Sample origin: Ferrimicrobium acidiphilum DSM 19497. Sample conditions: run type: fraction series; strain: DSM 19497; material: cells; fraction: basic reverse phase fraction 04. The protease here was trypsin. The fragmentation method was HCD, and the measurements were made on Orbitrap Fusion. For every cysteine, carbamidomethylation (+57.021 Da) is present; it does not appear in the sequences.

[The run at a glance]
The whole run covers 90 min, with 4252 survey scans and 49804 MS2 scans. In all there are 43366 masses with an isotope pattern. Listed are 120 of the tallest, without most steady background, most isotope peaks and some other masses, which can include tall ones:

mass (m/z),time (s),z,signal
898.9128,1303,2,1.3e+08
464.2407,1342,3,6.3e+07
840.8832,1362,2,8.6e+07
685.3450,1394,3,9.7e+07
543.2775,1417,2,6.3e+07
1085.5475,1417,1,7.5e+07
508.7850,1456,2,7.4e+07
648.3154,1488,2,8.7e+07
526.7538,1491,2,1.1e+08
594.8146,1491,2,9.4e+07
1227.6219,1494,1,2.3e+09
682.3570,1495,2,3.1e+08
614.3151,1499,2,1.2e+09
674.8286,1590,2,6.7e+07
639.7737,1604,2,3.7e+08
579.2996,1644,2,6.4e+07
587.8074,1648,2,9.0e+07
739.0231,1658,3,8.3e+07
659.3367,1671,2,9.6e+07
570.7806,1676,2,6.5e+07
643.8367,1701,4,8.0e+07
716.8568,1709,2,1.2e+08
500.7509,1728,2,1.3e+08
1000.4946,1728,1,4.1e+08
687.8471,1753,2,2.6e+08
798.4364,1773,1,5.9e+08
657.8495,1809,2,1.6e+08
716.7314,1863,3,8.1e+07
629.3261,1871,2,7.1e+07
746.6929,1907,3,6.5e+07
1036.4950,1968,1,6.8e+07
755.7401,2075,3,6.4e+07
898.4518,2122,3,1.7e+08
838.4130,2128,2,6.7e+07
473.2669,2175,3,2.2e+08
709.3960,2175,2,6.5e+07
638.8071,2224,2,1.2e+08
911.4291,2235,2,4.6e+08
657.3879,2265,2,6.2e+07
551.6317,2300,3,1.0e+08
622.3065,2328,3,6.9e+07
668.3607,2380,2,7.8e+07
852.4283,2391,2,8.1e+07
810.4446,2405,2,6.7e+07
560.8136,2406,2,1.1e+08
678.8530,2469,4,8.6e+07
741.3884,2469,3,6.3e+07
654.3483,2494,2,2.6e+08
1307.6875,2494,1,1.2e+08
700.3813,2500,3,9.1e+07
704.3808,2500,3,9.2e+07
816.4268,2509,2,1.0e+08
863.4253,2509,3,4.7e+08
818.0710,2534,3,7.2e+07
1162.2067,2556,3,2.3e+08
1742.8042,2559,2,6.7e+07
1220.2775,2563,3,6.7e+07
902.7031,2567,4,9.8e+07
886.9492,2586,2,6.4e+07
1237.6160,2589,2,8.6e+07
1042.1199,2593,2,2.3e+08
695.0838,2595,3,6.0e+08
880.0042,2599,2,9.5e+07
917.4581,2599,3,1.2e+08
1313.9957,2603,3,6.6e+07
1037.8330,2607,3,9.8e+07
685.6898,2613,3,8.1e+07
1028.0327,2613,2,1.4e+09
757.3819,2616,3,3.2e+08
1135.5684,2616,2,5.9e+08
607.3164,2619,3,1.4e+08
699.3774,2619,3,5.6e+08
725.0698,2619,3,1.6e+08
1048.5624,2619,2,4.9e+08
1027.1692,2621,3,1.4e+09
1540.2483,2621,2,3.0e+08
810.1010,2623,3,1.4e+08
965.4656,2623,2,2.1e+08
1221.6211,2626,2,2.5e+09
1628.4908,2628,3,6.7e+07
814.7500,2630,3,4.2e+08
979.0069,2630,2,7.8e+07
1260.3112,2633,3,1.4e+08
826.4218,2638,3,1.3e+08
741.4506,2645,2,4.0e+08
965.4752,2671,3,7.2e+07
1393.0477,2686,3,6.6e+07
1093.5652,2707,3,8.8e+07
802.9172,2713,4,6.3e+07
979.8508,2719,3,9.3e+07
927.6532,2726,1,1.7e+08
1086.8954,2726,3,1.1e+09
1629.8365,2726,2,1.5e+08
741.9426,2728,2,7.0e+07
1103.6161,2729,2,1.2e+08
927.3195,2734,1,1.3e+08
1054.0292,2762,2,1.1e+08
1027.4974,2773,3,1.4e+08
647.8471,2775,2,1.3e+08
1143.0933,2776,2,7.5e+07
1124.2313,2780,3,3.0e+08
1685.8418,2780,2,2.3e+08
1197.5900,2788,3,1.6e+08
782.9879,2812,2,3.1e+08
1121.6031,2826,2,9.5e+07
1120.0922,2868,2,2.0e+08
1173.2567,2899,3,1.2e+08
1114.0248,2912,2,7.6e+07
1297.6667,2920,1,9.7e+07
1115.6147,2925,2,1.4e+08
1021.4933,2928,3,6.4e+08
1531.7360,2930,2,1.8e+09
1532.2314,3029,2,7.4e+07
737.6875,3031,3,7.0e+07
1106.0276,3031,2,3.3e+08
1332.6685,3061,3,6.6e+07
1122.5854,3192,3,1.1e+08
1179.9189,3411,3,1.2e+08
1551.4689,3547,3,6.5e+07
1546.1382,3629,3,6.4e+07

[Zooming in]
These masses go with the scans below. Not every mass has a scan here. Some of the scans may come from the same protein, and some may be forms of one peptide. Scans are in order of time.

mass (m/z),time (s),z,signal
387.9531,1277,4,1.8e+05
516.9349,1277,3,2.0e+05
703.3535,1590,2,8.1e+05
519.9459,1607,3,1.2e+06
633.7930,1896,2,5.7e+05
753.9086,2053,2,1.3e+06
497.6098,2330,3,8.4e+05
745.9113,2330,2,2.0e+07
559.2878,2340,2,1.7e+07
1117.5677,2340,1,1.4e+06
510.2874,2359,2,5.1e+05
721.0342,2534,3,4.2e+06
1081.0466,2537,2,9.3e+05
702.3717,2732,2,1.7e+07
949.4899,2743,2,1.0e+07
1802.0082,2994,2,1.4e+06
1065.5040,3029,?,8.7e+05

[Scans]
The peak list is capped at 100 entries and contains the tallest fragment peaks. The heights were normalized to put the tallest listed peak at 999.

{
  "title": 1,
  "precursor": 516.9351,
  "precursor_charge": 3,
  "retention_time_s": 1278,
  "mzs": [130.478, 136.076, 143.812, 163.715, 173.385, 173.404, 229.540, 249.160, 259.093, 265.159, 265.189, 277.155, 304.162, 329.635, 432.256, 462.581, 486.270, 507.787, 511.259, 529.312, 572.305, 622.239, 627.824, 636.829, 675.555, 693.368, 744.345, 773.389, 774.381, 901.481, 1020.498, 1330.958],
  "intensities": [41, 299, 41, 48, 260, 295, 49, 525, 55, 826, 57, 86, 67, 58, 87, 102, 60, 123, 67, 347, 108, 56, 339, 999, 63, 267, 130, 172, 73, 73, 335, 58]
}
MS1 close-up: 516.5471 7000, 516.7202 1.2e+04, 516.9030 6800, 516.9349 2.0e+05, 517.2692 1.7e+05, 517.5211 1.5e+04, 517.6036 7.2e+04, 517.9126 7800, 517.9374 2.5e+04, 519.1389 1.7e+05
Ion assignments:
mz,ion
136.076,imm(Y)
249.160,a2
259.093,internal EE
265.159,y4++
277.155,b2
304.162,y2
432.256,y3
462.581,y11+++
507.787,y8++
511.259,parent-NH3+++
529.312,y4
572.305,y9++
627.824,y10-H2O++
636.829,y10++
693.368,y11++
773.389,y6
901.481,y7
1020.498,b8
Possible identities:
* YIEELKEDPKER, probability 99%
Protein: Anthranilate synthase component 1 (trpE, A0A0D8FUL2)

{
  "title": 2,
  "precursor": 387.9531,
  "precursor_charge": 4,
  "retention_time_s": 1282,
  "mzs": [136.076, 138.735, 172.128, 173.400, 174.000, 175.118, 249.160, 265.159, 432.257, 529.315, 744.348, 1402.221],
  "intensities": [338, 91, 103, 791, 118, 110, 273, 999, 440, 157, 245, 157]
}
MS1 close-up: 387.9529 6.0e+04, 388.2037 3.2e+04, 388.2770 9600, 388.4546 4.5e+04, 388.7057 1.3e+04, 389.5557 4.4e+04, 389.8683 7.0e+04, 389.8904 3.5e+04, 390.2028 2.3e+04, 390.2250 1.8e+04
The same neutral mass as scan 1, at another charge and at about the same time. The peaks in common include scan 1's y3, y4 and y4++.
Ion assignments:
mz,ion
136.076,imm(Y)
175.118,y1
249.160,a2
265.159,y4++
432.257,y3
529.315,y4
Possible identities:
* YIEELKEDPKER, probability 90%
Protein: Anthranilate synthase component 1 (trpE, A0A0D8FUL2)

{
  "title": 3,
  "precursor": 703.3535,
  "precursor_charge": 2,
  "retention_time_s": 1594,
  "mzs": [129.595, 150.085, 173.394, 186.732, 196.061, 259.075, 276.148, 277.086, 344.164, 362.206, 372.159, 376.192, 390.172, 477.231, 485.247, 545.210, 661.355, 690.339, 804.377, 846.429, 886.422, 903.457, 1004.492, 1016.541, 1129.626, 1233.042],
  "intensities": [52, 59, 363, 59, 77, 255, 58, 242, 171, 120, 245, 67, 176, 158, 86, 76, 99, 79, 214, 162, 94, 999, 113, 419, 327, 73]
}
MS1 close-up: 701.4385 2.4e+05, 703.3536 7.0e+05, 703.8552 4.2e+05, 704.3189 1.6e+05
Ion assignments:
mz,ion
259.075,b2-H2O
277.086,b2
362.206,y3
372.159,b3-H2O
390.172,b3
477.231,y4
485.247,b4-H2O
661.355,y6
846.429,y8
886.422,y9-NH3
903.457,y9
1016.541,y10
1129.626,y11
Possible identities:
* EM[Oxidation]ILGGQAIDSQK, probability 99%
Protein: enoyl-CoA hydratase (echA82, A0A0D8FW71)

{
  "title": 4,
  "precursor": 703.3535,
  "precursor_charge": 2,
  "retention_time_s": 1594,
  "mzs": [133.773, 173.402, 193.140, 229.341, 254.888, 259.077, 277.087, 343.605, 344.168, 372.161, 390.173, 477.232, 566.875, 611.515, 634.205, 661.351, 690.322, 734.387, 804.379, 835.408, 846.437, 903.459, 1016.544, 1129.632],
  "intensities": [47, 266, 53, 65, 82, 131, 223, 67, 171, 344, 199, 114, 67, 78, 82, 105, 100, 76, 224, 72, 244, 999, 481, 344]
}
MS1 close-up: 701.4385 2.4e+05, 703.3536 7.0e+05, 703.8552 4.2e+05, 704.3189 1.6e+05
The same precursor as scan 3 and at about the same time. Shared peaks include scan 3's b2, b3, y4, y6, y8, y9, y10 and y11.
Ion assignments:
mz,ion
259.077,b2-H2O
277.087,b2
372.161,b3-H2O
390.173,b3
477.232,y4
661.351,y6
846.437,y8
903.459,y9
1016.544,y10
1129.632,y11
Possible identities:
* EM[Oxidation]ILGGQAIDSQK, probability 99%
Protein: enoyl-CoA hydratase (echA82, A0A0D8FW71)

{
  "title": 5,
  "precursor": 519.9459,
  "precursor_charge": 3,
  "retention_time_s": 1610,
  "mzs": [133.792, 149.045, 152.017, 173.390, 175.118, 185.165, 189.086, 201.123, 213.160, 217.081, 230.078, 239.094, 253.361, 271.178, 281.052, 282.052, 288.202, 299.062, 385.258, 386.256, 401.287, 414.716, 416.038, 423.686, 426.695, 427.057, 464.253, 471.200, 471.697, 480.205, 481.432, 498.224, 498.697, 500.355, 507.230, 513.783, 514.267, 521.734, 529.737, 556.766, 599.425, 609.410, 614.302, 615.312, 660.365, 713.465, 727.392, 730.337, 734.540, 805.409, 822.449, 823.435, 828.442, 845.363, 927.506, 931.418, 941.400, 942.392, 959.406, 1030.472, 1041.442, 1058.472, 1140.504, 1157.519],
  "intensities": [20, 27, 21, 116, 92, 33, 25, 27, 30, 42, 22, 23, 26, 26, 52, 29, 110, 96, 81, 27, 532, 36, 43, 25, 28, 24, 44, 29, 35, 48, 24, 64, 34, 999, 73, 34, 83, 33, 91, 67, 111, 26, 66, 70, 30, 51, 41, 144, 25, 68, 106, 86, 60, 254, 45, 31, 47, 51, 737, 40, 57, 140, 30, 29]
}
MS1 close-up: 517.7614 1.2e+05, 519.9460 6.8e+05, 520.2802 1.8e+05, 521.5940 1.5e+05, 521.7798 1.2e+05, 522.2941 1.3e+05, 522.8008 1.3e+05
Ion assignments:
mz,ion
175.118,y1
185.165,internal VI-CO
189.086,internal TD-CO
213.160,internal VI
217.081,internal TD
230.078,internal DN
271.178,y2-NH3
288.202,y2
401.287,y3
471.200,b8-H2O++
471.697,b8-NH3++
480.205,b8++
500.355,y4
513.783,y9-H2O++
514.267,b4
529.737,b9++
599.425,y5
615.312,b5
713.465,y6
730.337,b6
845.363,b7
941.400,b8-H2O
942.392,b8-NH3
959.406,b8
1030.472,a9
1041.442,b9-NH3
1058.472,b9
1140.504,b10-NH3
Possible identities:
* VREETDDNVVILR, probability 99%
Protein: enoyl-CoA hydratase (echA82, A0A0D8FW71)

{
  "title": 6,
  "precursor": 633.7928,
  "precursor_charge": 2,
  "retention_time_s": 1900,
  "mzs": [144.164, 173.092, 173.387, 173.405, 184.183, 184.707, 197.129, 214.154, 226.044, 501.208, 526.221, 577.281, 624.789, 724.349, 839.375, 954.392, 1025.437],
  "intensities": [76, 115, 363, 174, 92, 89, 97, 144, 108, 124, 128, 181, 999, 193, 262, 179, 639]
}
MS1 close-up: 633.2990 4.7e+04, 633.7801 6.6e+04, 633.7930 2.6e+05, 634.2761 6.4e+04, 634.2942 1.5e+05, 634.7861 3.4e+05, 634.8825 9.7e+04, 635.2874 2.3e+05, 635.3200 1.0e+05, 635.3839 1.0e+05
Ion assignments:
mz,ion
214.154,a2
526.221,b5-NH3
577.281,y4
624.789,parent-H2O++
724.349,y5
839.375,y6
954.392,y7
1025.437,y8
Possible identities:
* QLADDFCQ[Deamidated]IR, probability 95%
Protein: Anthranilate synthase component 1 (trpE, A0A0D8FUL2)

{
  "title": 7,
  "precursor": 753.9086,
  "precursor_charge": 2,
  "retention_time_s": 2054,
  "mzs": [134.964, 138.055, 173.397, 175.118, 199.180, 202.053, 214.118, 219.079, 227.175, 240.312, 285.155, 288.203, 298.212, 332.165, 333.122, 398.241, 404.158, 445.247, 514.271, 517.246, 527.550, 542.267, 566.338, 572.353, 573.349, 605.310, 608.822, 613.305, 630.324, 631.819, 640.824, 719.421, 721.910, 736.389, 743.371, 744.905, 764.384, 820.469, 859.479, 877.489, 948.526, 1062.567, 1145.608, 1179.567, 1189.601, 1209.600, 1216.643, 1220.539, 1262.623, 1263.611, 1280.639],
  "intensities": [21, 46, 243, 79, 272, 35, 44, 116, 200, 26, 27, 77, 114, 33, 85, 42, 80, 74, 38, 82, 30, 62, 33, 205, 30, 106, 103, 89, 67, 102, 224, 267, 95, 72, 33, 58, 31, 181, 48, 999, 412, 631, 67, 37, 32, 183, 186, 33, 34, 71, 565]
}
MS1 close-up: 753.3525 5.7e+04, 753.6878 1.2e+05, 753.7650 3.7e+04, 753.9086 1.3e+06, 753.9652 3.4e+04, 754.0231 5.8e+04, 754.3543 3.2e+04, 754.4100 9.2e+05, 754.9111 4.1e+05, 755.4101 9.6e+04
Ion assignments:
mz,ion
175.118,y1
199.180,a2
219.079,internal AM[Oxidation]
227.175,b2
285.155,internal GNI
288.203,y2
298.212,b3
332.165,internal IAM[Oxidation]
333.122,internal AM[Oxidation]N
398.241,internal GNII
404.158,internal AM[Oxidation]NA
445.247,b4
542.267,b5-NH3
572.353,y5
605.310,y11++
608.822,y12-CH4SO++
613.305,b6-NH3
630.324,b6
631.819,y12-H2O++
640.824,y12++
719.421,y6
721.910,parent-CH4SO++
744.905,parent-H2O++
820.469,y7
859.479,y8-H2O
877.489,y8
948.526,y9
1062.567,y10
1145.608,y11-CH4SO
1209.600,y11
1216.643,y12-CH4SO
1262.623,y12-H2O
1263.611,y12-NH3
1280.639,y12
Possible identities:
* IIAM[Oxidation]NAGTFGNIIR, probability 99%
Protein: (S)-3-amino-2-methylpropionate transaminase (davT1, A0A0D8FYL7)

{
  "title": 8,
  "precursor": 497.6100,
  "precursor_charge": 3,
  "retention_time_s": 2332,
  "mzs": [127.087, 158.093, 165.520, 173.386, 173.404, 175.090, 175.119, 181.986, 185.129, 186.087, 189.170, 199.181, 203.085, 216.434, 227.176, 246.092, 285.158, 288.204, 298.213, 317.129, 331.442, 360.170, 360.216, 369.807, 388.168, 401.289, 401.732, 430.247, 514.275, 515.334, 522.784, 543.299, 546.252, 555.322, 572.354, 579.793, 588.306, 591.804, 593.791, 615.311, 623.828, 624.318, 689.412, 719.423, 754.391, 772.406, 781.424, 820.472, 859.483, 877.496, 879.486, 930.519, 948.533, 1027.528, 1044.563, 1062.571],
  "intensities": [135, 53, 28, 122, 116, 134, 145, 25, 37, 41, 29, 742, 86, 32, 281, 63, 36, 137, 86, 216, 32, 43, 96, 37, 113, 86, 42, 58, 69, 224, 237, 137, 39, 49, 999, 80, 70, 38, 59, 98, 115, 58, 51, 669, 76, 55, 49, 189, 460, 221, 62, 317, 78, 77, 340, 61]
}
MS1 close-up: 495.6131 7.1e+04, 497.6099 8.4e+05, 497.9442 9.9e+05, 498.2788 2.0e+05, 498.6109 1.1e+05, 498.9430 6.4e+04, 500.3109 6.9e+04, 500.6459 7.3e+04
Relative to scan 7, this peptide measures about 15.99 Da lighter. Recurring here: scan 7's y1, y2, y5, y6, y7, y8, y9 and y10.
Ion assignments:
mz,ion
158.093,y1-NH3
175.090,internal AM-CO
175.119,y1
185.129,internal IA
186.087,internal NA
199.181,a2
203.085,internal AM
227.176,b2
246.092,internal MN
285.158,internal GNI
288.204,y2
298.213,b3
317.129,internal AMN
360.216,y6++
388.168,internal AMNA
401.289,y3
401.732,y7-H2O++
430.247,y8-H2O++
515.334,y4
522.784,y10-H2O++
543.299,b5
555.322,y5-NH3
572.354,y5
588.306,y11-H2O++
623.828,y12-H2O++
624.318,y12-NH3++
719.423,y6
754.391,b8-H2O
772.406,b8
820.472,y7
859.483,y8-H2O
877.496,y8
930.519,y9-H2O
948.533,y9
1044.563,y10-H2O
1062.571,y10
Possible identities:
* IIAMNAGTFGNIIR, probability 99%
Protein: (S)-3-amino-2-methylpropionate transaminase (davT1, A0A0D8FYL7)

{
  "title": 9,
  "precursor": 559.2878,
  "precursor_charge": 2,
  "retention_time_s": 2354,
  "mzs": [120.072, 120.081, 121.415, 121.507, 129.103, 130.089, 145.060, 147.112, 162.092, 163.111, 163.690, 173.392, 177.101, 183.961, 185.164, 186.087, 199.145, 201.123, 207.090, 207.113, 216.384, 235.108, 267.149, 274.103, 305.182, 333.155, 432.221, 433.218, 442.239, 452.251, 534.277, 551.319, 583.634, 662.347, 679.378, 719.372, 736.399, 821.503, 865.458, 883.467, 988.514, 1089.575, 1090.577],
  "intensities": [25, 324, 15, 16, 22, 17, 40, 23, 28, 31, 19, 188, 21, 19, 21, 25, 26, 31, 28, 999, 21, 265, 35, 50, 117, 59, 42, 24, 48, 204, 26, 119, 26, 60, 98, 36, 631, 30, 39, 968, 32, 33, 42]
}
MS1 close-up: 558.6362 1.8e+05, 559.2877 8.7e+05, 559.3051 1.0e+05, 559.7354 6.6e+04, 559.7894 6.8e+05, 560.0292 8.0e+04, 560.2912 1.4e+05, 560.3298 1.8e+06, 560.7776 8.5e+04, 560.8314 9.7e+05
Ion assignments:
mz,ion
120.081,imm(F)
129.103,y1-H2O
130.089,y1-NH3
147.112,y1
186.087,internal GQ
207.113,a2
235.108,b2
305.182,y3
333.155,internal FGQ
432.221,internal FGQV
442.239,y8++
452.251,y4
551.319,y5
662.347,y6-NH3
679.378,y6
719.372,y7-NH3
736.399,y7
865.458,y8-H2O
883.467,y8
Possible identities:
* SFFGQVFGTK, probability 99%
Protein: enoyl-CoA hydratase (echA82, A0A0D8FW71)

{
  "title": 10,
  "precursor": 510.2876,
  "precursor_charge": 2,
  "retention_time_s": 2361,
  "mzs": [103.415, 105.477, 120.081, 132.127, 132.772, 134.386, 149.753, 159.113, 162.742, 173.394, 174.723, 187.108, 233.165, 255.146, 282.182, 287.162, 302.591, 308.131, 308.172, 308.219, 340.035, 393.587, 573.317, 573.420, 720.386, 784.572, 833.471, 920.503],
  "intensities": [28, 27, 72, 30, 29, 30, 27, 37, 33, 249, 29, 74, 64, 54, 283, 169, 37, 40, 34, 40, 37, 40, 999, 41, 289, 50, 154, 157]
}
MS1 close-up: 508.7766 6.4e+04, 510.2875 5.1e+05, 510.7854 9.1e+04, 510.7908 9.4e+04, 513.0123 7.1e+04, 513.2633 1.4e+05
Ion assignments:
mz,ion
120.081,imm(F)
159.113,a2
187.108,b2
255.146,y2-NH3
282.182,b3-H2O
287.162,y5++
573.317,y5
720.386,y6
833.471,y7
920.503,y8
Possible identities:
* VSLFPGFPR, probability 99%
Protein: (S)-3-amino-2-methylpropionate transaminase (davT1, A0A0D8FYL7)

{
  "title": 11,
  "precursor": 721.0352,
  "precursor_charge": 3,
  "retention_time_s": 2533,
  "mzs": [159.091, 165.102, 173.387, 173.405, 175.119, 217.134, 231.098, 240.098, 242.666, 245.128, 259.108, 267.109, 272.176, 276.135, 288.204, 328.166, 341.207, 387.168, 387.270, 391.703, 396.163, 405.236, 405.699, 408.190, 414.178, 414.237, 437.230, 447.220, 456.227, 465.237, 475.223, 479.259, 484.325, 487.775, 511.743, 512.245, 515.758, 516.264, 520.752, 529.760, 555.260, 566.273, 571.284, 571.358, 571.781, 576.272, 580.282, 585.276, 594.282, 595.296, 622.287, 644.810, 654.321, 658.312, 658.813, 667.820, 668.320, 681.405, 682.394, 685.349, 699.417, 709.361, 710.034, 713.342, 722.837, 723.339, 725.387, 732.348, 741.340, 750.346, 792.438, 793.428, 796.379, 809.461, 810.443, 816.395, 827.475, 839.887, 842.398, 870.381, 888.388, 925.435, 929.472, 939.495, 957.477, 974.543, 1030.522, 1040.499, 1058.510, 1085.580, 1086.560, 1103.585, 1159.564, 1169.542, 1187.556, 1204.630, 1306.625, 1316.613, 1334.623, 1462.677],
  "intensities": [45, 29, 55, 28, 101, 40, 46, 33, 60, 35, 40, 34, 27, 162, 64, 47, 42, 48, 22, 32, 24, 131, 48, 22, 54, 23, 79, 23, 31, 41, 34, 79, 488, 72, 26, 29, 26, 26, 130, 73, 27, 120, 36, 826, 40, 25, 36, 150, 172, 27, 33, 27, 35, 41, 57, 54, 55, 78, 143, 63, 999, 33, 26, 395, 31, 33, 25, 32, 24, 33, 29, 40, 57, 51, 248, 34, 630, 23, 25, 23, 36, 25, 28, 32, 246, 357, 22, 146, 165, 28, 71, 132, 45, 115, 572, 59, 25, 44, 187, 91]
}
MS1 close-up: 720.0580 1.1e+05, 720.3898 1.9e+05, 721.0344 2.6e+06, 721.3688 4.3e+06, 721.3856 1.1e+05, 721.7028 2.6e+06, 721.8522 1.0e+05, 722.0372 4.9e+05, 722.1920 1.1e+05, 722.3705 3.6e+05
Ion assignments:
mz,ion
159.091,imm(W)
175.119,y1
217.134,internal FP-CO
231.098,internal TE
242.666,y4++
245.128,internal FP
267.109,internal HE
272.176,a2
276.135,internal FQ
288.204,y2
341.207,y6-H2O++
387.270,y3
405.236,y7-H2O++
405.699,b6++
414.178,internal HEF
414.237,y7++
437.230,b3
475.223,internal PFTE
479.259,y8-NH3++
484.325,y4
487.775,y8++
520.752,b8-H2O++
529.760,b8++
566.273,b4
571.358,y5
585.276,b9-H2O++
594.282,b9++
622.287,internal PFTEF
658.813,b10-H2O++
667.820,b10++
668.320,b10++ 13C
681.405,y6-H2O
682.394,y6-NH3
685.349,a5
699.417,y6
713.342,b5
722.837,b11-H2O++
723.339,b11-NH3++
750.346,internal PFTEFQ
809.461,y7-H2O
810.443,y7-NH3
827.475,y7
974.543,y8
1030.522,a8
1040.499,b8-H2O
1058.510,b8
1085.580,y9-H2O
1086.560,y9-NH3
1103.585,y9
1159.564,a9
1169.542,b9-H2O
1187.556,b9
1204.630,y10
1306.625,a10
1316.613,b10-H2O
1334.623,b10
1462.677,b11
Possible identities:
* WLHEFPFTEFQQSPVLR, probability 98%
Protein: Ubiquinone biosynthesis O-methyltransferase (ubiG2, A0A0D8FUY8)

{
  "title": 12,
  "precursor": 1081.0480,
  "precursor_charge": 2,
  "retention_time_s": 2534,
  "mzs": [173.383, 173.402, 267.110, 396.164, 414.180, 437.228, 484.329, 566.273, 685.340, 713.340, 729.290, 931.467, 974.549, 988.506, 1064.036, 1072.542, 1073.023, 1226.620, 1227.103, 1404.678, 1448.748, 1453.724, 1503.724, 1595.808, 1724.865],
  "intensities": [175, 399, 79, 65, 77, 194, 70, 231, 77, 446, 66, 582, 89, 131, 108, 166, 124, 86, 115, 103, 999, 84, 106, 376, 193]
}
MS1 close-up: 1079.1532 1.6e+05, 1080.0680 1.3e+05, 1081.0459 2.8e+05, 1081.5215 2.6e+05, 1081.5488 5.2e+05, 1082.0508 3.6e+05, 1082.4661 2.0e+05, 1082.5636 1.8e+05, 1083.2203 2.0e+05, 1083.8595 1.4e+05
The same neutral mass as scan 11, at another charge and at about the same time. The peaks in common include that scan's b3, b4, b5, y4 and y8.
Ion assignments:
mz,ion
267.110,internal HE
396.164,internal HEF-H2O
414.180,internal HEF
437.228,b3
484.329,y4
566.273,b4
713.340,b5
931.467,y15++
974.549,y8
1072.542,parent-NH3++
1448.748,y12
1595.808,y13
1724.865,y14
Possible identities:
* WLHEFPFTEFQQSPVLR, probability 90%
Protein: Ubiquinone biosynthesis O-methyltransferase (ubiG2, A0A0D8FUY8)

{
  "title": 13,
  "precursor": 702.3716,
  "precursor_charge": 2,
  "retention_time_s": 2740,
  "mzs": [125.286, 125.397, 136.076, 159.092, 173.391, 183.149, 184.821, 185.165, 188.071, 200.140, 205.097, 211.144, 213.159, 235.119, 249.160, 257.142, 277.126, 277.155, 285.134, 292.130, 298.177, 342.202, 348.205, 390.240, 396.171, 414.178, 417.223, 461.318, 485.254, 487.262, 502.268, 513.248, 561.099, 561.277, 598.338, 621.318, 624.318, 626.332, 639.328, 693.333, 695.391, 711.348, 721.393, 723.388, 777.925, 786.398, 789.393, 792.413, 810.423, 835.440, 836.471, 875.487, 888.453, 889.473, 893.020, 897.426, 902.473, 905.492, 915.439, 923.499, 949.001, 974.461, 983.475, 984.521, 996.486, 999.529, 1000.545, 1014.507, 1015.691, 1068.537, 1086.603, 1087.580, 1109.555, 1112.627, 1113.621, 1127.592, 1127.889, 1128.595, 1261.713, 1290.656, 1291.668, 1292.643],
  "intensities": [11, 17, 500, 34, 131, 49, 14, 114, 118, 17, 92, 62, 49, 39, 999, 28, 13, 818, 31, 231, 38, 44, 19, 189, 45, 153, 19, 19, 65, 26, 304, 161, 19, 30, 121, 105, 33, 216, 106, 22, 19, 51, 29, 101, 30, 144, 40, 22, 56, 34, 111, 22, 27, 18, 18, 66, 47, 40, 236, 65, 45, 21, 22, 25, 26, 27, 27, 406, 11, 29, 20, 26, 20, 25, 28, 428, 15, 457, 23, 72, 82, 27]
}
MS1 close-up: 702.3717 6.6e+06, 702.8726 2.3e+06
Ion assignments:
mz,ion
136.076,imm(Y)
159.092,imm(W)
183.149,internal PI-CO
185.165,internal LV-CO
205.097,y1
211.144,internal PI
213.159,internal LV
235.119,internal HP
249.160,a2
257.142,internal FH-CO
277.155,b2
285.134,internal FH
292.130,y2
298.177,internal PIS
342.202,internal LVE
348.205,internal HPI
390.240,b3
396.171,internal EFH-H2O
414.178,internal EFH
502.268,y4
513.248,internal VEFH
621.318,y5-H2O
639.328,y5
786.398,y6
897.426,y7-H2O
902.473,b7
915.439,y7
999.529,b8
1014.507,y8
1112.627,b9
1113.621,b9 13C
1127.592,y9
1128.595,y9 13C
1290.656,y10
1291.668,y10 13C
Possible identities:
* LYLVEFHPISW, probability 99%
Protein: Ubiquinone biosynthesis O-methyltransferase (ubiG2, A0A0D8FUY8)

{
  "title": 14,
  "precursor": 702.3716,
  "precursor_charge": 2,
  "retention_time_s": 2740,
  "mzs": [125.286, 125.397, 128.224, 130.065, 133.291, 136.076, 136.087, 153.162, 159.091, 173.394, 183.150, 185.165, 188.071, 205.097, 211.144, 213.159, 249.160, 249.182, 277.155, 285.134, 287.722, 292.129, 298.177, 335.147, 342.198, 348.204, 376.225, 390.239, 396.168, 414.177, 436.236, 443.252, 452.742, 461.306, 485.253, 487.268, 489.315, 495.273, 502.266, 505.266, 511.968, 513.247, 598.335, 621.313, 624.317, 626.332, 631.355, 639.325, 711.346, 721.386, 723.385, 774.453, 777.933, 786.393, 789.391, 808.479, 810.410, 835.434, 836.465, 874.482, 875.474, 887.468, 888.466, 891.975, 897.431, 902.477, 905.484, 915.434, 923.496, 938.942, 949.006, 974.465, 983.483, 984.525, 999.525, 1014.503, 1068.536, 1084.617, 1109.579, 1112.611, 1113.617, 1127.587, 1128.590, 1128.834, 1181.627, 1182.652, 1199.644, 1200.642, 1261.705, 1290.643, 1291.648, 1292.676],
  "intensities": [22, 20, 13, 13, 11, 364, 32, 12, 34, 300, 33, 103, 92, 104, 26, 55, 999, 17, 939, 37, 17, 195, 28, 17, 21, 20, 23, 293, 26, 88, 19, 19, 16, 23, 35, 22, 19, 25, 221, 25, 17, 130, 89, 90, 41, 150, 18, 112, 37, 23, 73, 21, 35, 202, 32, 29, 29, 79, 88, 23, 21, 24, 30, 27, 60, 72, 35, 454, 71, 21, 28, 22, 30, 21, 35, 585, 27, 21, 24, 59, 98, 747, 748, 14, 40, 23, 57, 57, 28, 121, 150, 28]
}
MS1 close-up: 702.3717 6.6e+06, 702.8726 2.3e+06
Same precursor as scan 13 and at about the same time. Shared peaks include that scan's y2, y4, y5, y6, y7, y8, y9 and y10.
Ion assignments:
mz,ion
136.076,imm(Y)
159.091,imm(W)
183.150,internal PI-CO
185.165,internal LV-CO
205.097,y1
211.144,internal PI
213.159,internal LV
249.160,a2
277.155,b2
285.134,internal FH
292.129,y2
298.177,internal PIS
348.204,internal HPI
376.225,internal YLV
390.239,b3
396.168,internal EFH-H2O
414.177,internal EFH
495.273,internal FHPI
502.266,y4
505.266,internal YLVE
513.247,internal VEFH
621.313,y5-H2O
639.325,y5
786.393,y6
874.482,a7
897.431,y7-H2O
902.477,b7
915.434,y7
999.525,b8
1014.503,y8
1084.617,a9
1109.579,y9-H2O
1112.611,b9
1127.587,y9
1128.590,y9 13C
1181.627,b10-H2O
1199.644,b10
1200.642,b10 13C
1290.643,y10
1291.648,y10 13C
Possible identities:
* LYLVEFHPISW, probability 99%
Protein: Ubiquinone biosynthesis O-methyltransferase (ubiG2, A0A0D8FUY8)

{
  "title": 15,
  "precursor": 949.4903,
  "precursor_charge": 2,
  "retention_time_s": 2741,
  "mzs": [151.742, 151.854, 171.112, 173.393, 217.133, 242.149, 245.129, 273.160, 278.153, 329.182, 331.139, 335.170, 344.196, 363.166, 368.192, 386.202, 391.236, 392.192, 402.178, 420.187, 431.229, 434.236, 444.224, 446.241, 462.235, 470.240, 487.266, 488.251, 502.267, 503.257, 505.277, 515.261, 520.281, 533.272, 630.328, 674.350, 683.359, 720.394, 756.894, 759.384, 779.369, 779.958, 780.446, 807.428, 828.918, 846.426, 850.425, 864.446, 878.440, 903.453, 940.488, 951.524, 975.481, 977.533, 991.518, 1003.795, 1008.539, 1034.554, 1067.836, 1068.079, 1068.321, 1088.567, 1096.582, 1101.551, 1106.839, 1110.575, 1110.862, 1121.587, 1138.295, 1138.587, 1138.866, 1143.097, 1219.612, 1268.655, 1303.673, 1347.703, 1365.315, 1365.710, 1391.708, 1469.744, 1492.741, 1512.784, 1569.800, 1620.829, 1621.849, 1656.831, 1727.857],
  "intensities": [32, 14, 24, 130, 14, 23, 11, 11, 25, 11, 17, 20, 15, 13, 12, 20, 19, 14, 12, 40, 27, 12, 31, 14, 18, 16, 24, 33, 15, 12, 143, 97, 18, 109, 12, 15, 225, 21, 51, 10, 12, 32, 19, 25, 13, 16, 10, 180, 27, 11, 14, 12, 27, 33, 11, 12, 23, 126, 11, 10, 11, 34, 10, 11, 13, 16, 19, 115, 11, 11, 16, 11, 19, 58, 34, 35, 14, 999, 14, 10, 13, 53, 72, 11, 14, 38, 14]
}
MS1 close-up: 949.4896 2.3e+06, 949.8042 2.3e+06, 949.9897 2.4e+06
Ion assignments:
mz,ion
171.112,b2
217.133,internal FP-CO
242.149,b3
245.129,internal FP
278.153,y2
329.182,b4
363.166,internal ASGF
368.192,b5-H2O
386.202,b5
391.236,y3
502.267,y4-H2O
503.257,y4-NH3
505.277,a6
515.261,b6-H2O
520.281,y4
533.272,b6
630.328,b7
674.350,y13-H2O++
683.359,y13++
720.394,y6
756.894,y14++
759.384,b8-H2O
807.428,y7
828.918,y16++
864.446,y8
940.488,parent-H2O++
977.533,y9
1034.554,y10
1121.587,y11
1268.655,y12
1347.703,y13-H2O
1365.710,y13
1512.784,y14
1569.800,y15
1620.829,b17
1656.831,y16
1727.857,y17
Possible identities:
* GIASGFPFSGIGSSLEIMK, probability 99%
Protein: (S)-3-amino-2-methylpropionate transaminase (davT1, A0A0D8FYL7)

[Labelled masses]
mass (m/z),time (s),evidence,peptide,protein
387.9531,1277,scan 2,YIEELKEDPKER,trpE
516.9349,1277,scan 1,YIEELKEDPKER,trpE
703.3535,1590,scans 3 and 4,EM[Oxidation]ILGGQAIDSQK,echA82
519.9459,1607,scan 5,VREETDDNVVILR,echA82
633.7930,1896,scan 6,QLADDFCQ[Deamidated]IR,trpE
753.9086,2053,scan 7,IIAM[Oxidation]NAGTFGNIIR,davT1
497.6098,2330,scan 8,IIAMNAGTFGNIIR,davT1
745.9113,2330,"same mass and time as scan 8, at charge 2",IIAMNAGTFGNIIR,davT1
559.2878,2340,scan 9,SFFGQVFGTK,echA82
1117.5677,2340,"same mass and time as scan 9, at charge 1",SFFGQVFGTK,echA82
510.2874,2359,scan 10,VSLFPGFPR,davT1
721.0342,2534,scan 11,WLHEFPFTEFQQSPVLR,ubiG2
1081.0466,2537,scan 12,WLHEFPFTEFQQSPVLR,ubiG2
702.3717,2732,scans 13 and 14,LYLVEFHPISW,ubiG2
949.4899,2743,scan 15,GIASGFPFSGIGSSLEIMK,davT1
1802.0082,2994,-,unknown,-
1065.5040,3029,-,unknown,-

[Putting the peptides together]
- Scans 1, 2 and 6: 2 peptides of Anthranilate synthase component 1 (trpE, A0A0D8FUL2). These scans cover residues 191-200 and 324-335 of its 500 residues.
- Scans 3, 4, 5 and 9: 3 peptides of enoyl-CoA hydratase (echA82, A0A0D8FW71). These scans cover residues 6-18, 155-167 and 226-235 of its 257 residues.
- Scans 7, 8, 10 and 15: 3 peptides of (S)-3-amino-2-methylpropionate transaminase (davT1, A0A0D8FYL7). These scans cover residues 156-164, 262-280 and 378-391 of its 418 residues.
- Scans 11, 12, 13 and 14: 2 peptides of Ubiquinone biosynthesis O-methyltransferase (ubiG2, A0A0D8FUY8). These scans cover residues 151-161 and 225-241 of its 269 residues.